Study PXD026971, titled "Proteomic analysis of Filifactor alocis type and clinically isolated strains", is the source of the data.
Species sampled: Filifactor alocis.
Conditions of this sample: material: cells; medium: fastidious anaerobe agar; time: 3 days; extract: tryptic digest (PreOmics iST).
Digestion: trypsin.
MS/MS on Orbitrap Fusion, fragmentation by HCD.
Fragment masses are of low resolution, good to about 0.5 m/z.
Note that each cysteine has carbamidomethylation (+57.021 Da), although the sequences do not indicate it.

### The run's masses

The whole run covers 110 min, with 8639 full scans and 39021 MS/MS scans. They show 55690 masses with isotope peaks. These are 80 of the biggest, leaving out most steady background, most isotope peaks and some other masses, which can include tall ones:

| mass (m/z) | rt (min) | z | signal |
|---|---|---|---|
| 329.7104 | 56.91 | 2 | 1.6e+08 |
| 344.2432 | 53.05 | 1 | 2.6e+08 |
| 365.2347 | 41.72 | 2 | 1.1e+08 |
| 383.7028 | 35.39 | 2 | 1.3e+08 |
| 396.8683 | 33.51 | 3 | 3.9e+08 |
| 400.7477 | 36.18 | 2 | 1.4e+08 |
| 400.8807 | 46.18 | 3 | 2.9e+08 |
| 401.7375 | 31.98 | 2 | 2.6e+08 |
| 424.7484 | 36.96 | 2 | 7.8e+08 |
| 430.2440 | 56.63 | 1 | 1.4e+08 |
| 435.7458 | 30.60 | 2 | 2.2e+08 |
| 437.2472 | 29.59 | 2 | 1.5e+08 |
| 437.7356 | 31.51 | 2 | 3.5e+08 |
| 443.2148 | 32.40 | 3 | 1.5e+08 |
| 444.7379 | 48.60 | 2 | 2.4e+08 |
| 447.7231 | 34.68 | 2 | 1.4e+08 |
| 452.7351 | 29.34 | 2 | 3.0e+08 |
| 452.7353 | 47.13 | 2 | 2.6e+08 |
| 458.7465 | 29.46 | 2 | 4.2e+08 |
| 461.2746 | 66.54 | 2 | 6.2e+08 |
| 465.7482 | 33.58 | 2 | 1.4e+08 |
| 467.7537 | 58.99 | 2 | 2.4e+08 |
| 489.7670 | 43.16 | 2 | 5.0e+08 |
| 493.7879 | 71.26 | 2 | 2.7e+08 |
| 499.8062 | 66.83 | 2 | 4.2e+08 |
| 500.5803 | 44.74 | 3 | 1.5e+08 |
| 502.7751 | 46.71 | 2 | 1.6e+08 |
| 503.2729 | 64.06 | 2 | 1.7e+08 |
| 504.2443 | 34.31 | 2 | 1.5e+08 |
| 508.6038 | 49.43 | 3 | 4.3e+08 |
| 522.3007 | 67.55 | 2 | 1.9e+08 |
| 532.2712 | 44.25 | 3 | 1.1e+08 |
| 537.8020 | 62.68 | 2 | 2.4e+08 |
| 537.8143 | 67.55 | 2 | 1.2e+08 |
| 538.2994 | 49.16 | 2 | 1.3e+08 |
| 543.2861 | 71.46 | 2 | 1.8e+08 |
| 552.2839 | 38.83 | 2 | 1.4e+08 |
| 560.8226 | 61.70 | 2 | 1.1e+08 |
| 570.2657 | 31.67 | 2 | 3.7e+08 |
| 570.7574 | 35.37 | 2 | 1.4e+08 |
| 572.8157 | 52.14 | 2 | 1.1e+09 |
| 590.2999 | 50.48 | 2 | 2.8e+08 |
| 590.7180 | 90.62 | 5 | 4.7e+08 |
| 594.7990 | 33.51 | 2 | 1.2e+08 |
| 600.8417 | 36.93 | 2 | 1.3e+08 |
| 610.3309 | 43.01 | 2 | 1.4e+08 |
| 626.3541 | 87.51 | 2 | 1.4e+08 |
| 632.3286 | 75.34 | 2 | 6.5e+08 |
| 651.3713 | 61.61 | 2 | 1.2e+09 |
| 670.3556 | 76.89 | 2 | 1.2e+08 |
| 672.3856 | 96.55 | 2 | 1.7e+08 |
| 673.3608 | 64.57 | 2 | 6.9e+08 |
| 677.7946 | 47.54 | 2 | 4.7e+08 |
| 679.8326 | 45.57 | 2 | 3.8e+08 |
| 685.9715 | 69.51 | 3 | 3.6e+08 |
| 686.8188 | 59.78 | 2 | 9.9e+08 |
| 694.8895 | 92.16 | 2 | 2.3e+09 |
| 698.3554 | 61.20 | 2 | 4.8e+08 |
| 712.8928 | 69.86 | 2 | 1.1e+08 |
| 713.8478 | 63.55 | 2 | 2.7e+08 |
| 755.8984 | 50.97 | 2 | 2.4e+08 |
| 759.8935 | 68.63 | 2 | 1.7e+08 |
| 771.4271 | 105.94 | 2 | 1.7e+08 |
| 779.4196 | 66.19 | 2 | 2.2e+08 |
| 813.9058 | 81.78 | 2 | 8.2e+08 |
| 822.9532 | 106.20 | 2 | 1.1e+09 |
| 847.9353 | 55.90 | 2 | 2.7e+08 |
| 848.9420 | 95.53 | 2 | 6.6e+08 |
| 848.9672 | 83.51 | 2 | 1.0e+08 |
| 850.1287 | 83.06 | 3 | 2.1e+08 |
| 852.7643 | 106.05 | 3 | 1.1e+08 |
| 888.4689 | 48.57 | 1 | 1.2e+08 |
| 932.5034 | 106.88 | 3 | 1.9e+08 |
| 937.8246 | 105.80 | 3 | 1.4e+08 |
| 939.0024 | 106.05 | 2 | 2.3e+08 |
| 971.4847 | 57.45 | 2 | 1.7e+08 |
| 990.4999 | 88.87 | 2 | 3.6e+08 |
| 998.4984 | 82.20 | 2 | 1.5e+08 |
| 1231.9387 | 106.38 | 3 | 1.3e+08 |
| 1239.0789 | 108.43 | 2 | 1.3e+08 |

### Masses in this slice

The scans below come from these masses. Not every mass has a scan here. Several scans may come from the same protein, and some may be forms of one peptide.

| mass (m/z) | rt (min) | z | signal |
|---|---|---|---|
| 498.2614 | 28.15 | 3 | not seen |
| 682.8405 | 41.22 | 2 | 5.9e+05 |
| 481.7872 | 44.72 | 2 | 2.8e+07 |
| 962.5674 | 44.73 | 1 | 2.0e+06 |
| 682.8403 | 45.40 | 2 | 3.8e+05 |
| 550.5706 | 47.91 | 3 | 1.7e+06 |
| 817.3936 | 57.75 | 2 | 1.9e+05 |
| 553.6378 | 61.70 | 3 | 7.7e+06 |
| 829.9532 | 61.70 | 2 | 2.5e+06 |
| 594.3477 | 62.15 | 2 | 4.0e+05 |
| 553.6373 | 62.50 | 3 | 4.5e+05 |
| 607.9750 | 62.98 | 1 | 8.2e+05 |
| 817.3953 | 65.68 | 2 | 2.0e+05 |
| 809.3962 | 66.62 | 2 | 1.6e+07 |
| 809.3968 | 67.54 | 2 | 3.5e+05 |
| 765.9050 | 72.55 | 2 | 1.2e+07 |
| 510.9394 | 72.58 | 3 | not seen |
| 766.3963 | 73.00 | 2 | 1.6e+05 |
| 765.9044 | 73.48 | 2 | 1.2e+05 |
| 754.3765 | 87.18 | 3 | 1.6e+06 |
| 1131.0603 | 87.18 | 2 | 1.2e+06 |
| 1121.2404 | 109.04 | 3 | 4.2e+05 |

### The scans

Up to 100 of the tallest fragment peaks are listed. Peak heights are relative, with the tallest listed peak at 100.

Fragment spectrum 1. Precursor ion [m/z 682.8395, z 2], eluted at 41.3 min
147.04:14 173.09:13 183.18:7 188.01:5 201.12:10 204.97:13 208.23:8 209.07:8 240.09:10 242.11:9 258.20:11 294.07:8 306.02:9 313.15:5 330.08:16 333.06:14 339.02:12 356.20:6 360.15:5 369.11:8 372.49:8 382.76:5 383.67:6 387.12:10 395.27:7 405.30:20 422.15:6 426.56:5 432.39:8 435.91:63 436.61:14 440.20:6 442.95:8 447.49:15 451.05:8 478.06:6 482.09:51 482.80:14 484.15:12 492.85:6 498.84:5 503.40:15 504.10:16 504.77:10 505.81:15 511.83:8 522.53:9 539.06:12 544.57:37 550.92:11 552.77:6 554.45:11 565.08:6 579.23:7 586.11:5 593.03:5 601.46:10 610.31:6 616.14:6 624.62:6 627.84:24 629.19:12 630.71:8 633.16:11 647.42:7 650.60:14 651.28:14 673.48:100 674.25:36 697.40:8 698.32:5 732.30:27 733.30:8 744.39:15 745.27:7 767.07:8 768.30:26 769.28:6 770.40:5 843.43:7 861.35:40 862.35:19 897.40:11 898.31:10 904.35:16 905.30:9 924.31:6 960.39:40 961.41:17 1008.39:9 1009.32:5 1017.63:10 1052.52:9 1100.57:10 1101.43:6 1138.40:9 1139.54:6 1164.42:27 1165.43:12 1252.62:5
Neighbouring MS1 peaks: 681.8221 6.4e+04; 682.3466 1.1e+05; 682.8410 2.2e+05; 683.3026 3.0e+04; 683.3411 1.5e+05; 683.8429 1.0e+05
Peak labels: 147.04: y1 +K; 333.06: y3 +GE; 732.30: y7; 861.35: y8 +E; 960.39: y9 +V; 554.45: y10++ +M[Oxidation]; 1164.42: y11 +G; 201.12: b2 +VT; 258.20: b3 +G; 504.10: b5 +M[Oxidation]V; 843.43: y8-H2O; 183.18: b2-H2O; 240.09: b3-H2O; 387.12: b4-H2O; 173.09: a2; 633.16: b6 or y12++; 673.48: precursor-H2O++; 733.30: y7 13C; 961.41: y9 13C; 1165.43: y11 13C
First choice: VTGM[Oxidation]VETQGLGEK [almost certain, 99%]
Source protein: Copper amine oxidase domain protein (HMPREF0389_01546, D6GTV7)

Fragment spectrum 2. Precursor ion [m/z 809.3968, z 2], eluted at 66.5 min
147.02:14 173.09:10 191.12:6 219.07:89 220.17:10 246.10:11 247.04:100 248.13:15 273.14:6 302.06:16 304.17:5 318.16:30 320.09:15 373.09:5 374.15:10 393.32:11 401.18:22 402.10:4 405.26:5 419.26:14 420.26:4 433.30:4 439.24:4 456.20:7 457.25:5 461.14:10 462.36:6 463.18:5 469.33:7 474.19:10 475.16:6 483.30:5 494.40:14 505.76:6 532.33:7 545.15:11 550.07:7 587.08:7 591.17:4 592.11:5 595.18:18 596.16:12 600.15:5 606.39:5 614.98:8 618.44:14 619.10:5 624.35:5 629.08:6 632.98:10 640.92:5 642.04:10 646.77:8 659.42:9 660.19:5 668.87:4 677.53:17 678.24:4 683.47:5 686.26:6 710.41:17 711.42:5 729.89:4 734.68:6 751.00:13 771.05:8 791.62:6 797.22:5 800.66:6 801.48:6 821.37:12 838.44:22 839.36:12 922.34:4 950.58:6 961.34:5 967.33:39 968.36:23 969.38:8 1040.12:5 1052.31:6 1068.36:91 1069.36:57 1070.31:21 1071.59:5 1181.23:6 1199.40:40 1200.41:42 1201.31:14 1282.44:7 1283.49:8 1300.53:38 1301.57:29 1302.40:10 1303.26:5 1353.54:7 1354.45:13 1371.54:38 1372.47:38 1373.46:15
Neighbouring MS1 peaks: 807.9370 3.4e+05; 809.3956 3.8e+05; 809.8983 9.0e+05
Peak labels: 147.02: y1 +K; 246.10: y2 +V; 393.32: y3 +F; 494.40: y4 +T; 595.18: y5 +T; 710.41: y6 +D; 838.44: y7 +Q; 967.33: y8 +E; 1068.36: y9 +T; 1199.40: y10 +M; 600.15: y10++; 1300.53: y11 +T; 1371.54: y12 +A; 686.26: y12++; 247.04: b2 +VF; 318.16: b3 +A; 419.26: b4 +T; 550.07: b5 +M; 821.37: y7-NH3; 1282.44: y11-H2O; 1283.49: y11-NH3; 1353.54: y12-H2O; 751.00: y13-H2O++; 401.18: b4-H2O; 532.33: b5-H2O; 219.07: a2; 1354.45: b12-H2O or y12-NH3; 402.10: b4-H2O 13C; 420.26: b4 13C; 711.42: y6 13C; 839.36: y7 13C; 968.36: y8 13C; 1069.36: y9 13C; 1301.57: y11 13C
First choice: VFATMTEQDTTFVK [almost certain, 99%]
Source protein: Copper amine oxidase domain protein (HMPREF0389_01546, D6GTV7)

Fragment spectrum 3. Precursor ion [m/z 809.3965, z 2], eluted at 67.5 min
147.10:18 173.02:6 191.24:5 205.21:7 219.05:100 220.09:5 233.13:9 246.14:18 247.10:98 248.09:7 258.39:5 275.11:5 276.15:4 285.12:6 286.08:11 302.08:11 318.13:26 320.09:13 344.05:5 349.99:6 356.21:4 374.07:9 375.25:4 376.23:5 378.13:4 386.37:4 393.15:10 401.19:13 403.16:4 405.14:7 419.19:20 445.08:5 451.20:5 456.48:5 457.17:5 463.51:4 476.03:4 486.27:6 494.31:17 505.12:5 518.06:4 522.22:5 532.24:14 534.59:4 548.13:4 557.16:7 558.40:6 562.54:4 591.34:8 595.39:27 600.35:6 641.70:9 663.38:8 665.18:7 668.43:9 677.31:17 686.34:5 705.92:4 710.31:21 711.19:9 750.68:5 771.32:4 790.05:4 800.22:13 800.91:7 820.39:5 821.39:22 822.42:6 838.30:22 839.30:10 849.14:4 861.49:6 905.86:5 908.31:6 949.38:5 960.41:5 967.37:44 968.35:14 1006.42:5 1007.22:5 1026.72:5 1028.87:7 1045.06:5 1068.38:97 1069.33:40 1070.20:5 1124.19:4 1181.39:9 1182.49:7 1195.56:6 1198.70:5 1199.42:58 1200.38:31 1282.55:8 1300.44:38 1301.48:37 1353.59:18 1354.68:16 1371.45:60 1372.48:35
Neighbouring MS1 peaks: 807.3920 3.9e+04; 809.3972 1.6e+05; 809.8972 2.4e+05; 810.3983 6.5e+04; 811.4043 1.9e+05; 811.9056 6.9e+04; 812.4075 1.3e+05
Same precursor as scan 2. Shared peaks include scan 2's y6, y7, y8, y9, y10, y10++, y11 and y12.
Peak labels: 147.10: y1 +K; 246.14: y2 +V; 393.15: y3 +F; 494.31: y4 +T; 595.39: y5 +T; 710.31: y6 +D; 838.30: y7 +Q; 967.37: y8 +E; 1068.38: y9 +T; 1199.42: y10 +M; 600.35: y10++; 1300.44: y11 +T; 1371.45: y12 +A; 247.10: b2 +VF; 318.13: b3 +A; 419.19: b4 +T; 908.31: b8; 376.23: y3-NH3; 820.39: y7-H2O; 821.39: y7-NH3; 949.38: y8-H2O; 1181.39: y10-H2O; 591.34: y10-H2O++; 1282.55: y11-H2O; 641.70: y11-H2O++; 1353.59: y12-H2O; 677.31: y12-H2O++; 401.19: b4-H2O; 532.24: b5-H2O; 1006.42: b9-NH3; 219.05: a2; 522.22: a5; 800.22: precursor-H2O++; 711.19: y6 13C; 822.42: y7-NH3 13C; 839.30: y7 13C; 968.35: y8 13C; 1069.33: y9 13C; 1200.38: y10 13C; 1301.48: y11 13C; 1354.68: y12-H2O 13C
First choice: VFATMTEQDTTFVK [almost certain, 99%]
Source protein: Copper amine oxidase domain protein (HMPREF0389_01546, D6GTV7)

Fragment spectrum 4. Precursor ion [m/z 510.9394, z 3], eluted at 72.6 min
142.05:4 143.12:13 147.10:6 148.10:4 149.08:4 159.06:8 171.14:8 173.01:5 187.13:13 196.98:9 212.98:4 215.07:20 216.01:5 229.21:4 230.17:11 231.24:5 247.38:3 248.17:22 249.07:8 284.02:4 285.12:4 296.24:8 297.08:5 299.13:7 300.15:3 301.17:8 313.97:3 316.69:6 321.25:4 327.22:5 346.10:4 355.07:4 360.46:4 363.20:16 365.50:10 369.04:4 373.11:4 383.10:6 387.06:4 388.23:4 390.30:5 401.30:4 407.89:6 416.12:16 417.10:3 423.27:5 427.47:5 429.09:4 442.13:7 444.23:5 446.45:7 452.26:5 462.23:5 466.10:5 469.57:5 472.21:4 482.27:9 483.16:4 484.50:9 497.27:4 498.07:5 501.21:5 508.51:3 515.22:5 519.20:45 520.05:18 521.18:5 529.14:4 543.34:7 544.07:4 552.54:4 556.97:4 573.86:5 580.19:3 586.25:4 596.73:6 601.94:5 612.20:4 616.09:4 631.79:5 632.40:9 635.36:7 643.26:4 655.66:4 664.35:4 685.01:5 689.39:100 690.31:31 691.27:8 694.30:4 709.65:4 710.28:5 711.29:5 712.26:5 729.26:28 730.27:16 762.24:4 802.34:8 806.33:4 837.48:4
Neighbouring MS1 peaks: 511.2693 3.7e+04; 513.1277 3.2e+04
Peak labels: 147.10: y1 +K; 248.17: y2 +T; 363.20: y3 +D; 462.23: y4 +V; 519.20: y5 +G; 632.40: y6 +L; 689.39: y7 +G; 215.07: b2 +LT; 729.26: b7; 365.50: b7++; 230.17: y2-H2O; 296.24: b3-H2O; 482.27: b5-H2O; 187.13: a2; 483.16: b5-H2O 13C; 520.05: y5 13C; 690.31: y7 13C; 730.27: b7 13C
First choice: LTVDANDIGLGVDTK [almost certain, 99%]
Source protein: Copper amine oxidase domain protein (HMPREF0389_01546, D6GTV7)

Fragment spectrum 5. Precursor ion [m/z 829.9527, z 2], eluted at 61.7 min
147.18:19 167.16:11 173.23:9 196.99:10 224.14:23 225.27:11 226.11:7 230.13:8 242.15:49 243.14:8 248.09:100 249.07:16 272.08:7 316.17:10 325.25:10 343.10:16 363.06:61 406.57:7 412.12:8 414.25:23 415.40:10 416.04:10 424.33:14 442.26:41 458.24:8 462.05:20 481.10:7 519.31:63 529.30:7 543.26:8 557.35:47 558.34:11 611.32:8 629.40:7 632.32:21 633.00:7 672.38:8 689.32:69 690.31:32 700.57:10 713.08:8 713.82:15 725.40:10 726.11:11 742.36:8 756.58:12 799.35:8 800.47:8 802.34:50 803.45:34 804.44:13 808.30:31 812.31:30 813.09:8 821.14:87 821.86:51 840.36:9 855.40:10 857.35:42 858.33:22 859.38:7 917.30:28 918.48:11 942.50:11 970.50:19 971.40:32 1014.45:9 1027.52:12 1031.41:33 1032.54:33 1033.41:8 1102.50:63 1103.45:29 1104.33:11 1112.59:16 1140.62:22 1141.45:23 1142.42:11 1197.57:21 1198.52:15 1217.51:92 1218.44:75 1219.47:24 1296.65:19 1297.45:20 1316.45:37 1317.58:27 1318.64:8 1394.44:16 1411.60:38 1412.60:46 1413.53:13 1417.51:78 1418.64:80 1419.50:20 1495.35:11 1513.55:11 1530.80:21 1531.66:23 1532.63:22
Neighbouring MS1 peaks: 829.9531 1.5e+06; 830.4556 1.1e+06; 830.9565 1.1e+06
Compared with scan 4, this peptide measures about 128.09 Da heavier. Recurring here: scan 4's y2, y3, y4, y5, y6 and y7. Moved by the same mass: scan 4's b2 to 343.10 (b3 here), b7 to 857.35 (b8 here).
Peak labels: 248.09: y2 +TK; 363.06: y3 +D; 462.05: y4 +V; 519.31: y5 +G; 632.32: y6 +L; 689.32: y7 +G; 802.34: y8 +I; 917.30: y9 +D; 1031.41: y10 +N; 1102.50: y11 +A; 1217.51: y12 +D; 1316.45: y13 +V; 1417.51: y14 +T; 1530.80: y15 +L; 242.15: b2 +KL; 343.10: b3 +T; 442.26: b4 +V; 557.35: b5 +D; 742.36: b7 +AN; 857.35: b8 +D; 970.50: b9 +I; 1027.52: b10 +G; 1140.62: b11 +L; 1197.57: b12 +G; 1296.65: b13 +V; 1411.60: b14 +D; 1014.45: y10-NH3; 224.14: b2-H2O; 611.32: b6-NH3; 725.40: b7-NH3; 840.36: b8-NH3; 414.25: a4; 529.30: a5; 1112.59: a11; 821.14: precursor-H2O++; 821.86: precursor-NH3++; 558.34: b5 13C; 690.31: y7 13C; 858.33: b8 13C; 918.48: y9 13C; 1103.45: y11 13C; 1198.52: b12 13C; 1218.44: y12 13C; 1317.58: y13 13C; 1418.64: y14 13C; 1531.66: y15 13C
First choice: KLTVDANDIGLGVDTK [almost certain, 99%]
Source protein: Copper amine oxidase domain protein (HMPREF0389_01546, D6GTV7)

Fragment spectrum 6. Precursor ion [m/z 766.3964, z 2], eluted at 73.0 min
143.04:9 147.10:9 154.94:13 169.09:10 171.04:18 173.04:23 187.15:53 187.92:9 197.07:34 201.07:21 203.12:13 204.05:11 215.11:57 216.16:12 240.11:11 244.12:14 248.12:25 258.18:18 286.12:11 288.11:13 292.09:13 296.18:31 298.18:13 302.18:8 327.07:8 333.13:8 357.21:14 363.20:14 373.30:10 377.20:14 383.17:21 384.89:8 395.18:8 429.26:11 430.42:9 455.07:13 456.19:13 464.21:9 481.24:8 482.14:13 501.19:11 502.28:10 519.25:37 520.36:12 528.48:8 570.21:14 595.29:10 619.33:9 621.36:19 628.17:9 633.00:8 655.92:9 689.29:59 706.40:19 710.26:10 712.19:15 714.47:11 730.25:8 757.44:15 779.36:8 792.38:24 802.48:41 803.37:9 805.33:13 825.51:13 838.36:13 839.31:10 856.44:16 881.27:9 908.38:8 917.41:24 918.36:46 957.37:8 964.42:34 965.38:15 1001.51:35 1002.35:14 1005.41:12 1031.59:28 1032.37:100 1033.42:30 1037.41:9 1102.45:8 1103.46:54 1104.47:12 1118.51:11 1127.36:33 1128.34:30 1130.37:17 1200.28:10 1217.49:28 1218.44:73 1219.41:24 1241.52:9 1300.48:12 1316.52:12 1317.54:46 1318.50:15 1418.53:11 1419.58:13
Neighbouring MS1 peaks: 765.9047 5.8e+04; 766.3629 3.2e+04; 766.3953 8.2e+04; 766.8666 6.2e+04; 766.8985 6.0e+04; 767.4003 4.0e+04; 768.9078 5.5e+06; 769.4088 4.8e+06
Relative to scan 4, this peptide measures about 0.98 Da heavier. Shared peaks include scan 4's b2, y1, y2, y3, y5 and y7.
Peak labels: 147.10: y1 +K; 248.12: y2 +T; 363.20: y3 +D; 519.25: y5 +GV; 689.29: y7 +GL; 802.48: y8 +I; 917.41: y9 +D; 1032.37: y10 +N[Deamidated]; 1103.46: y11 +A; 1218.44: y12 +D; 1317.54: y13 +V; 1418.53: y14 +T; 215.11: b2 +LT; 429.26: b4 +VD; 730.25: b7 +AN[Deamidated]D; 501.19: y5-H2O; 197.07: b2-H2O; 296.18: b3-H2O; 482.14: b5-H2O; 712.19: b7-H2O; 187.15: a2; 286.12: a3; 757.44: precursor-H2O++; 520.36: y5 13C; 803.37: y8 13C; 1033.42: y10 13C; 1104.47: y11 13C; 1219.41: y12 13C; 1318.50: y13 13C
First choice: LTVDAN[Deamidated]DIGLGVDTK [highly likely, 95%]
Source protein: Copper amine oxidase domain protein (HMPREF0389_01546, D6GTV7)

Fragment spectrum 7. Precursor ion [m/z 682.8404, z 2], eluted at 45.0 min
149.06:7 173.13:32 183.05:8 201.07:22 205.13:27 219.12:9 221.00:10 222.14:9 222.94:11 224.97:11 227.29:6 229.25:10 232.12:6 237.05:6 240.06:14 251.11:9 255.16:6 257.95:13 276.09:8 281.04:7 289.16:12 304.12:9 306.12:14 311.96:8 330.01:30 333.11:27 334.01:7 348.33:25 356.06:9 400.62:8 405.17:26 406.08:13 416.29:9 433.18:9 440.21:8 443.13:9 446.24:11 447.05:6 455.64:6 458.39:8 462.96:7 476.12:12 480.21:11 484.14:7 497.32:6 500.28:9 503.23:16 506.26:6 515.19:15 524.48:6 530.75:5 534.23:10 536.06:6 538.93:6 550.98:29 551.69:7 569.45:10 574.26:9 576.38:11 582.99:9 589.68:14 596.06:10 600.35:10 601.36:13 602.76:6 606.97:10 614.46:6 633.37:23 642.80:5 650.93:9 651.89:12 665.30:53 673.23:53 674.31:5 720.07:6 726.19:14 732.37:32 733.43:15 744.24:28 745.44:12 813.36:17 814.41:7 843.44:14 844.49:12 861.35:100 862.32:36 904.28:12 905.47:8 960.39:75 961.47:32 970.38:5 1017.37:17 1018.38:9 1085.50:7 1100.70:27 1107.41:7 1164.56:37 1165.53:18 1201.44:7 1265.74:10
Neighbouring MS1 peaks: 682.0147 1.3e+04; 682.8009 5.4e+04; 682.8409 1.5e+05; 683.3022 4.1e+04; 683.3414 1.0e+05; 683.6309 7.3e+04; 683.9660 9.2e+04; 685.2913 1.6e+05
The same precursor as scan 1, but 4 min later. Recurring here: scan 1's b2, y3, y7, y8, y9 and y11.
Peak labels: 276.09: y2 +EK; 333.11: y3 +G; 446.24: y4 +L; 503.23: y5 +G; 732.37: y7 +TQ; 861.35: y8 +E; 960.39: y9 +V; 1107.41: y10 +M[Oxidation]; 1164.56: y11 +G; 582.99: y11++; 201.07: b2 +VT; 405.17: b4 +GM[Oxidation]; 183.05: b2-H2O; 240.06: b3-H2O; 1201.44: b12-NH3; 173.13: a2; 476.12: a5; 633.37: y12++ or b6; 733.43: y7 13C; 961.47: y9 13C; 1165.53: y11 13C
First choice: VTGM[Oxidation]VETQGLGEK [almost certain, 99%]
Source protein: Copper amine oxidase domain protein (HMPREF0389_01546, D6GTV7)

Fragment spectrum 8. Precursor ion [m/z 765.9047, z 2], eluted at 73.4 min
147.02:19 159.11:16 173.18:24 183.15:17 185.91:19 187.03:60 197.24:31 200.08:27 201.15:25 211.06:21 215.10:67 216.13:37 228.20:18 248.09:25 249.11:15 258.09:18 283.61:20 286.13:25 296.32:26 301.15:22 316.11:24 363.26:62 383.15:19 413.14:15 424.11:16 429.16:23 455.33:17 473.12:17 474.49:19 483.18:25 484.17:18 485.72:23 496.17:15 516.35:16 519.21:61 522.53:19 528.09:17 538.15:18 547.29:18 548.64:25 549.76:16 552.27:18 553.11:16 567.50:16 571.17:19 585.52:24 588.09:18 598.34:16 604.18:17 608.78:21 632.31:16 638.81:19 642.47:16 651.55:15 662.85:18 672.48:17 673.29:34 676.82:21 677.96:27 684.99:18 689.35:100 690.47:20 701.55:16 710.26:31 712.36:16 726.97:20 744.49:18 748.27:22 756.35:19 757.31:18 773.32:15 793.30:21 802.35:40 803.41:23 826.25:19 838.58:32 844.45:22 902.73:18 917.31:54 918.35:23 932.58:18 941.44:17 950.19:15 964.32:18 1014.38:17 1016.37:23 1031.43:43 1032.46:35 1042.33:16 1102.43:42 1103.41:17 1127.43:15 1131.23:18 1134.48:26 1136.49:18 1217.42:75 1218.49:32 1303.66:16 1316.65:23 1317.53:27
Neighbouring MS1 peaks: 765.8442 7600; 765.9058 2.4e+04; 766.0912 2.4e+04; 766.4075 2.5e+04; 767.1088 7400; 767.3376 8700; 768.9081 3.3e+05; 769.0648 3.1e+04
The same neutral mass as scan 4, in a different charge state. The peaks in common include that scan's b2, y1, y2, y3, y5, y6 and y7.
Peak labels: 147.02: y1 +K; 248.09: y2 +T; 363.26: y3 +D; 519.21: y5 +GV; 632.31: y6 +L; 689.35: y7 +G; 802.35: y8 +I; 917.31: y9 +D; 1031.43: y10 +N; 516.35: y10++; 1102.43: y11 +A; 1217.42: y12 +D; 1316.65: y13 +V; 215.10: b2 +LT; 429.16: b4 +VD; 1014.38: y10-NH3; 187.03: a2; 286.13: a3; 690.47: y7 13C; 803.41: y8 13C; 918.35: y9 13C; 1032.46: y10 13C; 1103.41: y11 13C; 1218.49: y12 13C
First choice: LTVDANDIGLGVDTK [almost certain, 99%]
Source protein: Copper amine oxidase domain protein (HMPREF0389_01546, D6GTV7)

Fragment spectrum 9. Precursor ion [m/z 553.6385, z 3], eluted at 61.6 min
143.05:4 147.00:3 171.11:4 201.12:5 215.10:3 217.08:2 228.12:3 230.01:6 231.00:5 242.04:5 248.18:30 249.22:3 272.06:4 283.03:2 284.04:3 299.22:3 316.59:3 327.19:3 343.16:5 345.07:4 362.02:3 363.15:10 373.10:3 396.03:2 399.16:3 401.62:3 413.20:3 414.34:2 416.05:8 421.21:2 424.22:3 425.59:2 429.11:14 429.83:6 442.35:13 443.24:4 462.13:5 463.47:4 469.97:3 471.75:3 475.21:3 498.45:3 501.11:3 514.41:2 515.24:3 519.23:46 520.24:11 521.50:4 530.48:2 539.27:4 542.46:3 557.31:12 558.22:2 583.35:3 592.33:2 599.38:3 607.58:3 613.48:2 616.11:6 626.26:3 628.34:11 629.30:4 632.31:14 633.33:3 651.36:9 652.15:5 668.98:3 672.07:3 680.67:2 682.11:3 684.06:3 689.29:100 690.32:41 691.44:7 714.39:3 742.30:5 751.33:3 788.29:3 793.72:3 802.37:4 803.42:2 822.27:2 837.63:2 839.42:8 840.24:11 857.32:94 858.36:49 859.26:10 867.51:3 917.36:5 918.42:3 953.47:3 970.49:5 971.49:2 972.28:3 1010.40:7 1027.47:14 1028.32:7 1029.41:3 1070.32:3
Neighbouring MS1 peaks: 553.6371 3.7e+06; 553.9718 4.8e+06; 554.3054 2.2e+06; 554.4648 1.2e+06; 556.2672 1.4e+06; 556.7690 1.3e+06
The same neutral mass as scan 5, at another charge and at about the same time. Shared peaks include that scan's y2, y3, y4, y5, y6, y7, y8 and y9.
Peak labels: 147.00: y1 +K; 248.18: y2 +T; 363.15: y3 +D; 462.13: y4 +V; 519.23: y5 +G; 632.31: y6 +L; 689.29: y7 +G; 802.37: y8 +I; 917.36: y9 +D; 343.16: b3 +KLT; 442.35: b4 +V; 557.31: b5 +D; 628.34: b6 +A; 742.30: b7 +N; 857.32: b8 +D; 429.11: b8++; 970.49: b9 +I; 1027.47: b10 +G; 424.22: b4-H2O; 539.27: b5-H2O; 839.42: b8-H2O; 443.24: b4 13C; 520.24: y5 13C; 558.22: b5 13C; 629.30: b6 13C; 633.33: y6 13C; 690.32: y7 13C; 803.42: y8 13C; 858.36: b8 13C; 918.42: y9 13C; 971.49: b9 13C; 1028.32: b10 13C
First choice: KLTVDANDIGLGVDTK [almost certain, 99%]
Source protein: Copper amine oxidase domain protein (HMPREF0389_01546, D6GTV7)

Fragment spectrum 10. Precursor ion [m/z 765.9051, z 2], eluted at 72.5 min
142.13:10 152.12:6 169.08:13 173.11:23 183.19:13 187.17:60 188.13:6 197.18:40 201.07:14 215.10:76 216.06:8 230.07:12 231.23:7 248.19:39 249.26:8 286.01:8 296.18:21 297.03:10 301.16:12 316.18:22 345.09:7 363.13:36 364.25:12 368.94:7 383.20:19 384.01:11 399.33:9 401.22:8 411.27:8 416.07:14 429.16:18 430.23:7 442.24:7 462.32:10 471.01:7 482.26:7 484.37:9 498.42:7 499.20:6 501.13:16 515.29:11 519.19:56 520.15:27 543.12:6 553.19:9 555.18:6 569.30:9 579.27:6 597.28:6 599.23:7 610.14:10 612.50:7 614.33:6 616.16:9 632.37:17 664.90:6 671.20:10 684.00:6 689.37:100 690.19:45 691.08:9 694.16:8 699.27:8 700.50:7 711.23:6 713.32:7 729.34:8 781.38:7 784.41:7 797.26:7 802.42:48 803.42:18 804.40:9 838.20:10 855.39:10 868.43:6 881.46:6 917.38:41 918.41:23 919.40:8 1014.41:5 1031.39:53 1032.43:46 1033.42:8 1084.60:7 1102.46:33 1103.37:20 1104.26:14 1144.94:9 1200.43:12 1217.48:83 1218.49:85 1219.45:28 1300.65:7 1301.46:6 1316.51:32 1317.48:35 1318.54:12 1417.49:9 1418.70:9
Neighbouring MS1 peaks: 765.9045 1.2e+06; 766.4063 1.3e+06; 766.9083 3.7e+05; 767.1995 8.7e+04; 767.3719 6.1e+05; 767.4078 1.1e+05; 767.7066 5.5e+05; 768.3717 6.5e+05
The same neutral mass as scan 4, in a different charge state and at about the same time. Shared peaks include scan 4's b2, b7, y2, y3, y4, y5, y6 and y7.
Peak labels: 248.19: y2 +TK; 363.13: y3 +D; 462.32: y4 +V; 519.19: y5 +G; 632.37: y6 +L; 689.37: y7 +G; 802.42: y8 +I; 917.38: y9 +D; 1031.39: y10 +N; 1102.46: y11 +A; 1217.48: y12 +D; 1316.51: y13 +V; 215.10: b2 +LT; 429.16: b4 +VD; 729.34: b7 +AND; 230.07: y2-H2O; 501.13: y5-H2O; 784.41: y8-H2O; 1014.41: y10-NH3; 1084.60: y11-H2O; 296.18: b3-H2O; 411.27: b4-H2O; 482.26: b5-H2O; 597.28: b6-NH3; 711.23: b7-H2O; 881.46: b9-H2O; 187.17: a2; 286.01: a3; 401.22: a4; 364.25: y3 13C; 430.23: b4 13C; 690.19: y7 13C; 803.42: y8 13C; 918.41: y9 13C; 1103.37: y11 13C
First choice: LTVDANDIGLGVDTK [almost certain, 99%]
Source protein: Copper amine oxidase domain protein (HMPREF0389_01546, D6GTV7)

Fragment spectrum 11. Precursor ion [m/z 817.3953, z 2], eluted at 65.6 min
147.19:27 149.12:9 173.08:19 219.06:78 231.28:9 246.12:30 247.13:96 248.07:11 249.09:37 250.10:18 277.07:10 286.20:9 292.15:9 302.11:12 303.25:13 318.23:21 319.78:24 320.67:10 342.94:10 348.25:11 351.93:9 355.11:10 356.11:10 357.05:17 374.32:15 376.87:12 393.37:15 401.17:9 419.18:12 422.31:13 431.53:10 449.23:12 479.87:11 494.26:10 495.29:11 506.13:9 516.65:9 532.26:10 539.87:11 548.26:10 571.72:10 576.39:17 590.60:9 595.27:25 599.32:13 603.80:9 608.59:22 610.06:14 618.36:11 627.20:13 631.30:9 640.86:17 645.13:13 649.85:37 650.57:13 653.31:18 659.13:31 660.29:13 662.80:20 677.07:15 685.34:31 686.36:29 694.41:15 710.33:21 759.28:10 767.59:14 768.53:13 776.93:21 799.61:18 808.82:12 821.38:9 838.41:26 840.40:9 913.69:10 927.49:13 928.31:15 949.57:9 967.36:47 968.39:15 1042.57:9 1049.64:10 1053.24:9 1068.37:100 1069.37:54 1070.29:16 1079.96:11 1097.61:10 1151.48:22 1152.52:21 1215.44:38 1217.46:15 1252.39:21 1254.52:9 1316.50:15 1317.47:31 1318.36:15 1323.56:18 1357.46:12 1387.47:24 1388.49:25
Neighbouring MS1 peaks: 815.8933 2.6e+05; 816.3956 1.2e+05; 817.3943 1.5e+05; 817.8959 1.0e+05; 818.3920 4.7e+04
Against scan 2, the neutral mass is about 16.00 Da heavier. Shared peaks include scan 2's y2, y3, y4, y5, y6, y7, y8 and y9. Moved by the same mass, divided by the ion's charge: that scan's y10 to 1215.44, y11 to 1316.50, y12 to 1387.47, y12++ to 694.41.
Peak labels: 147.19: y1 +K; 246.12: y2 +V; 393.37: y3 +F; 494.26: y4 +T; 595.27: y5 +T; 710.33: y6 +D; 838.41: y7 +Q; 967.36: y8 +E; 1068.37: y9 +T; 1215.44: y10 +M[Oxidation]; 1316.50: y11 +T; 659.13: y11++; 1387.47: y12 +A; 694.41: y12++; 247.13: b2 +VF; 318.23: b3 +A; 419.18: b4 +T; 1388.49: b12; 821.38: y7-NH3; 649.85: y11-H2O++; 685.34: y12-H2O++; 401.17: b4-H2O; 548.26: b5-H2O; 219.06: a2; 968.39: y8 13C; 1069.37: y9 13C
First choice: VFATM[Oxidation]TEQDTTFVK [almost certain, 99%]
Source protein: Copper amine oxidase domain protein (HMPREF0389_01546, D6GTV7)

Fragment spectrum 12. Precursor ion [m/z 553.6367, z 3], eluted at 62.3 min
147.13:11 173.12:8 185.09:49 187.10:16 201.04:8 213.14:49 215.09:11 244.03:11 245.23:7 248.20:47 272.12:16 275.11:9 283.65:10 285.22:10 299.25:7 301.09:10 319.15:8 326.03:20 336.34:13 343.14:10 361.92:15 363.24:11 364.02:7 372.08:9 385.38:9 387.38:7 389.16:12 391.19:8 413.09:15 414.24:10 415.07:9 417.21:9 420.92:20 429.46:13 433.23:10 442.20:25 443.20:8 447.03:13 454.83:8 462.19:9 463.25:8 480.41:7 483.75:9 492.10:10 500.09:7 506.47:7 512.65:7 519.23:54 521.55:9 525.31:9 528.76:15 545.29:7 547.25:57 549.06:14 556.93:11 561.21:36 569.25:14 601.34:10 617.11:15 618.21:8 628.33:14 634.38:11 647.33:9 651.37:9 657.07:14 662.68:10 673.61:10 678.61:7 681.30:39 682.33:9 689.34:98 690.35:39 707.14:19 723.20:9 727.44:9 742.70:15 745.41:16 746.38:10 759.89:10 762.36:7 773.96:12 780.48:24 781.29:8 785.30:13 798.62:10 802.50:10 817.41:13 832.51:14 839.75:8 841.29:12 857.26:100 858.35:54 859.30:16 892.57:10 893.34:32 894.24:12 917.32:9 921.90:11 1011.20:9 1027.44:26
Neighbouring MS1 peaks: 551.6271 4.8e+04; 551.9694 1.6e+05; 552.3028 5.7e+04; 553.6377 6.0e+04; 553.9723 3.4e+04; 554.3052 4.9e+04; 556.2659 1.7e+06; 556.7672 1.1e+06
The same neutral mass as scan 5, in a different charge state. The peaks in common include scan 5's b4, b8, b10, y2, y4, y5, y7 and y8.
Peak labels: 147.13: y1 +K; 248.20: y2 +T; 462.19: y4 +VD; 519.23: y5 +G; 689.34: y7 +GL; 802.50: y8 +I; 343.14: b3 +KLT; 442.20: b4 +V; 628.33: b6 +DA; 857.26: b8 +ND; 429.46: b8++; 1027.44: b10 +IG; 443.20: b4 13C; 690.35: y7 13C; 858.35: b8 13C
First choice: KLTVDANDIGLGVDTK [almost certain, 99%]
Source protein: Copper amine oxidase domain protein (HMPREF0389_01546, D6GTV7)

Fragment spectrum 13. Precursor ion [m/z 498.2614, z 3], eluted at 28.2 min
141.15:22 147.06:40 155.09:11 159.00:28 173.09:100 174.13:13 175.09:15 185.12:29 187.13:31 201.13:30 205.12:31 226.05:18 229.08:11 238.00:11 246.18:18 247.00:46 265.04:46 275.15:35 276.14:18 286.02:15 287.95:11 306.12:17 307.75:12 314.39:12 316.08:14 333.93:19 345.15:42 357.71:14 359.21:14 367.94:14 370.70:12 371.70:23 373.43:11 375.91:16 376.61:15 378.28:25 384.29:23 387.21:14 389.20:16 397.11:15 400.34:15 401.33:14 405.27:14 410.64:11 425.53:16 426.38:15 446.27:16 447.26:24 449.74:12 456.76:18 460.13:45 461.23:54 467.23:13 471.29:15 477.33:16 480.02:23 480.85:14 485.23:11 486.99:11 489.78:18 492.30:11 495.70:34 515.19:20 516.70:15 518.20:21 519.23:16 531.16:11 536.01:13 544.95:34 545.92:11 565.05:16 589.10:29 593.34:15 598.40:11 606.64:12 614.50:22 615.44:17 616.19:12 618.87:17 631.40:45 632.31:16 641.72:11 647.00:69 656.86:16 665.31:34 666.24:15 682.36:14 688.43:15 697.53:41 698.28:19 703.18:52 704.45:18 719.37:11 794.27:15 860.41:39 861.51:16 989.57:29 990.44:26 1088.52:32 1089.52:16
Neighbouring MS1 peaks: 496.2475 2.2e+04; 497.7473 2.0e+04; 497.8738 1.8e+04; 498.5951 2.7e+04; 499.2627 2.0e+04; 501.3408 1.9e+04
Against scan 7, the neutral mass is about 128.10 Da heavier. Shared peaks include scan 7's b2. Moved by the same mass: that scan's y3 to 461.23 (y4 here), y5 to 631.40 (y6 here), y7 to 860.41 (y8 here), y8 to 989.57 (y9 here), y9 to 1088.52 (y10 here).
Peak labels: 147.06: y1 +K; 275.15: y2 +K; 461.23: y4 +GE; 631.40: y6 +GL; 860.41: y8 +TQ; 989.57: y9 +E; 495.70: y9++; 1088.52: y10 +V; 544.95: y10++; 647.00: y12++ +GM[Oxidation]; 697.53: y13++ +T; 201.13: b2 +VT; 460.13: b9++; 516.70: b10++ +L; 173.09: a2; 387.21: y3-NH3 or b4-H2O; 632.31: y6 13C; 861.51: y8 13C
First choice: VTGM[Oxidation]VETQGLGEKK [almost certain, 99%]
Source protein: Copper amine oxidase domain protein (HMPREF0389_01546, D6GTV7)

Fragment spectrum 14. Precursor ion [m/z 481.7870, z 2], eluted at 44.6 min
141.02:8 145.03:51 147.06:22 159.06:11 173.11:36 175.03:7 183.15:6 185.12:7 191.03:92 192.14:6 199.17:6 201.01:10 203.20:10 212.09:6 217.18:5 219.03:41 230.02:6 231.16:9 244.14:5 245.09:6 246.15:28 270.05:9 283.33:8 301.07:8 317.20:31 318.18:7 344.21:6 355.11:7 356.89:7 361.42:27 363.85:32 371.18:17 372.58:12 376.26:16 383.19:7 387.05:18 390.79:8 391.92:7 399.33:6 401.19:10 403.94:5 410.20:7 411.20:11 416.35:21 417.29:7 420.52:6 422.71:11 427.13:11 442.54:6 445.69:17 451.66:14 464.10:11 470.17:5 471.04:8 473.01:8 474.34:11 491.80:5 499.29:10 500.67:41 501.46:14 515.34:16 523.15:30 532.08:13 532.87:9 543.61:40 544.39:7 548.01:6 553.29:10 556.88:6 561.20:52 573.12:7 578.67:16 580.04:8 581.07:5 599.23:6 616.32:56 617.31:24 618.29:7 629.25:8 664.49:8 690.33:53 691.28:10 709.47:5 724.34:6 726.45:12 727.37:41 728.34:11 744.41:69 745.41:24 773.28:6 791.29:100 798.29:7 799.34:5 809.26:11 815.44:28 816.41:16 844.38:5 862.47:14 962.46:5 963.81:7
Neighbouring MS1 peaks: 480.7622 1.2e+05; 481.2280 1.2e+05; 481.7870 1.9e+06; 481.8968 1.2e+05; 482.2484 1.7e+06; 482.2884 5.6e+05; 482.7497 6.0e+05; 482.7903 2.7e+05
Peak labels: 147.06: y1 +K; 246.15: y2 +V; 317.20: y3 +A; 416.35: y4 +V; 515.34: y5 +V; 616.32: y6 +T; 744.41: y7 +Q; 815.44: y8 +A; 219.03: b2 +FA; 726.45: y7-H2O; 201.01: b2-H2O; 629.25: b6-NH3; 191.03: a2; 417.29: y4 13C; 617.31: y6 13C; 745.41: y7 13C
First choice: FAQTVVAVK [almost certain, 99%]
Source protein: Copper amine oxidase domain protein (HMPREF0389_01546, D6GTV7)

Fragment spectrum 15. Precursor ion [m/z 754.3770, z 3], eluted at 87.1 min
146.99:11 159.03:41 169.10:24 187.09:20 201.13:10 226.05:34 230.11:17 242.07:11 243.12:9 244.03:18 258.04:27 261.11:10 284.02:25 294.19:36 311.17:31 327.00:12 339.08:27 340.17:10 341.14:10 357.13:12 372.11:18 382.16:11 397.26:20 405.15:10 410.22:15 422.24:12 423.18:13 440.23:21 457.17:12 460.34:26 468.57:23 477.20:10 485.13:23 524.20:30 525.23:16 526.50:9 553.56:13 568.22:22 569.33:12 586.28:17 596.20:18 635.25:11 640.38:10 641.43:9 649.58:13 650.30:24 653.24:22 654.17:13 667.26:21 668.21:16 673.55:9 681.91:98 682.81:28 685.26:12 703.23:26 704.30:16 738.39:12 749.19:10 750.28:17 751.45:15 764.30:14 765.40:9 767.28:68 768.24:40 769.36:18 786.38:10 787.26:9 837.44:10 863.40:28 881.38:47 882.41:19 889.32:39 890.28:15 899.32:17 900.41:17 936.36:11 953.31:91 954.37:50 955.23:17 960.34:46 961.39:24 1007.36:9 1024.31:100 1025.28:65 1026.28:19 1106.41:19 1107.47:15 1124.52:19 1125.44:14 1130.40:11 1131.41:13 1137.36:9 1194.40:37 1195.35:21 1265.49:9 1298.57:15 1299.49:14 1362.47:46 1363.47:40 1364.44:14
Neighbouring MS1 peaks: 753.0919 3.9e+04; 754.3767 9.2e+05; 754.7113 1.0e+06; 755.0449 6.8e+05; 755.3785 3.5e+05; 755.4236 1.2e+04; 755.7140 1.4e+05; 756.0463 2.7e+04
Peak labels: 146.99: y1 +K; 294.19: y2 +M[Oxidation]; 423.18: y3 +E; 524.20: y4 +T; 653.24: y5 +E; 767.28: y6 +N; 953.31: y7 +W; 477.20: y7++; 1024.31: y8 +A; 1137.36: y9 +I; 1194.40: y10 +G; 1265.49: y11 +A; 1362.47: y12 +P; 681.91: y12++; 738.39: y13++ +L; 889.32: y16++ +TVT; 244.03: b3 +GGE; 372.11: b4 +Q; 485.13: b5 +L; 586.28: b6 +T; 685.26: b7 +V; 786.38: b8 +T; 899.32: b9 +L; 1124.52: b12 +PAG; 405.15: y3-H2O; 749.19: y6-H2O; 1007.36: y8-NH3; 226.05: b3-H2O; 568.22: b6-H2O; 667.26: b7-H2O; 881.38: b9-H2O; 457.17: a5; 159.03: immonium W; 768.24: y6 13C; 954.37: y7 13C; 1025.28: y8 13C; 1125.44: b12 13C; 1195.35: y10 13C; 1363.47: y12 13C
First choice: GGEQLTVTLPAGIAWNETEM[Oxidation]K [almost certain, 99%]
Source protein: Copper amine oxidase domain protein (HMPREF0389_01546, D6GTV7)

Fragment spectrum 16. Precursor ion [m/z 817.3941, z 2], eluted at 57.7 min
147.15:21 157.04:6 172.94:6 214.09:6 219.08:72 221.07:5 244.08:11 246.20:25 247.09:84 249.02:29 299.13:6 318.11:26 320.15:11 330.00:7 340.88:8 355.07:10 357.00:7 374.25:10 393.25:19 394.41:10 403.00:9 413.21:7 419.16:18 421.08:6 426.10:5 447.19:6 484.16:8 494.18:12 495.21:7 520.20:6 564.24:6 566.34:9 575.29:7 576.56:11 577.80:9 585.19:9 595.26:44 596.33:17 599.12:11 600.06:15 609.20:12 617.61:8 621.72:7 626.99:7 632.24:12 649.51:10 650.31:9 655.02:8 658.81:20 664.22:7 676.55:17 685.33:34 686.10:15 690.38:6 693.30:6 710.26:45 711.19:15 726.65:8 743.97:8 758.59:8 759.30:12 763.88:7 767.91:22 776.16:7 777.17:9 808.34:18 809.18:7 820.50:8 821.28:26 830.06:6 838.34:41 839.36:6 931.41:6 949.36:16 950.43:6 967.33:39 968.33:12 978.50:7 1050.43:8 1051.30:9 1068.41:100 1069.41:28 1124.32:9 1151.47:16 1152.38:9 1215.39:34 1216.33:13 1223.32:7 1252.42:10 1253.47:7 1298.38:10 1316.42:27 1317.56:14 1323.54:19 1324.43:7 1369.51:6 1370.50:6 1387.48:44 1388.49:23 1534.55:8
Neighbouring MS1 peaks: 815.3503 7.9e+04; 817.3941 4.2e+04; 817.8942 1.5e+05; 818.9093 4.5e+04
Same precursor as scan 11, but 8 min earlier. The peaks in common include scan 11's y6, y7, y8, y9, y10, y11, y11++ and y12.
Peak labels: 147.15: y1 +K; 246.20: y2 +V; 393.25: y3 +F; 494.18: y4 +T; 595.26: y5 +T; 710.26: y6 +D; 838.34: y7 +Q; 967.33: y8 +E; 484.16: y8++; 1068.41: y9 +T; 1215.39: y10 +M[Oxidation]; 1316.42: y11 +T; 658.81: y11++; 1387.48: y12 +A; 1534.55: y13 +F; 767.91: y13++; 247.09: b2 +VF; 318.11: b3 +A; 419.16: b4 +T; 693.30: y6-NH3; 821.28: y7-NH3; 949.36: y8-H2O; 1050.43: y9-H2O; 1369.51: y12-H2O; 685.33: y12-H2O++; 219.08: a2; 808.34: precursor-H2O++; 596.33: y5 13C; 711.19: y6 13C; 839.36: y7 13C; 968.33: y8 13C; 1069.41: y9 13C; 1216.33: y10 13C; 1317.56: y11 13C
First choice: VFATM[Oxidation]TEQDTTFVK [almost certain, 99%]
Source protein: Copper amine oxidase domain protein (HMPREF0389_01546, D6GTV7)

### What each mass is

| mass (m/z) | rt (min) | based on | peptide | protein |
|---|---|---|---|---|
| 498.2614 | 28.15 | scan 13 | VTGM[Oxidation]VETQGLGEKK | Copper amine oxidase domain protein (D6GTV7) |
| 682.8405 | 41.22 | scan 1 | VTGM[Oxidation]VETQGLGEK | Copper amine oxidase domain protein (D6GTV7) |
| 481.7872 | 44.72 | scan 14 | FAQTVVAVK | Copper amine oxidase domain protein (D6GTV7) |
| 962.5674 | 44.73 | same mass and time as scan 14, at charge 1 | FAQTVVAVK | Copper amine oxidase domain protein (D6GTV7) |
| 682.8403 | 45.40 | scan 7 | VTGM[Oxidation]VETQGLGEK | Copper amine oxidase domain protein (D6GTV7) |
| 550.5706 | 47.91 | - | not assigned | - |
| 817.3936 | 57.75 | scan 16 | VFATM[Oxidation]TEQDTTFVK | Copper amine oxidase domain protein (D6GTV7) |
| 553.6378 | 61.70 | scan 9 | KLTVDANDIGLGVDTK | Copper amine oxidase domain protein (D6GTV7) |
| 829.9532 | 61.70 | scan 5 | KLTVDANDIGLGVDTK | Copper amine oxidase domain protein (D6GTV7) |
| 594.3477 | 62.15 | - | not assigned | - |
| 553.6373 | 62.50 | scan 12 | KLTVDANDIGLGVDTK | Copper amine oxidase domain protein (D6GTV7) |
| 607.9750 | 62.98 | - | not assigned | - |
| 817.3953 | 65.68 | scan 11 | VFATM[Oxidation]TEQDTTFVK | Copper amine oxidase domain protein (D6GTV7) |
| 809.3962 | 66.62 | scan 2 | VFATMTEQDTTFVK | Copper amine oxidase domain protein (D6GTV7) |
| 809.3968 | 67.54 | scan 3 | VFATMTEQDTTFVK | Copper amine oxidase domain protein (D6GTV7) |
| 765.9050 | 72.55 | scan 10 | LTVDANDIGLGVDTK | Copper amine oxidase domain protein (D6GTV7) |
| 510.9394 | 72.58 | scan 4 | LTVDANDIGLGVDTK | Copper amine oxidase domain protein (D6GTV7) |
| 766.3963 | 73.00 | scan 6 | LTVDAN[Deamidated]DIGLGVDTK | Copper amine oxidase domain protein (D6GTV7) |
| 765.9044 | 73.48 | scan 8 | LTVDANDIGLGVDTK | Copper amine oxidase domain protein (D6GTV7) |
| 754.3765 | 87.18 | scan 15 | GGEQLTVTLPAGIAWNETEM[Oxidation]K | Copper amine oxidase domain protein (D6GTV7) |
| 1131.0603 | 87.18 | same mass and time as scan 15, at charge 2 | GGEQLTVTLPAGIAWNETEM[Oxidation]K | Copper amine oxidase domain protein (D6GTV7) |
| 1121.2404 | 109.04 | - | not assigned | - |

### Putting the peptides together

- Scans 1, 2, 3, 4, 5, 6, 7, 8, 9, 10, 11, 12, 13, 14, 15 and 16: 7 peptides of Copper amine oxidase domain protein (HMPREF0389_01546, D6GTV7). These scans cover residues 113-155 and 172-201 of its 667 residues.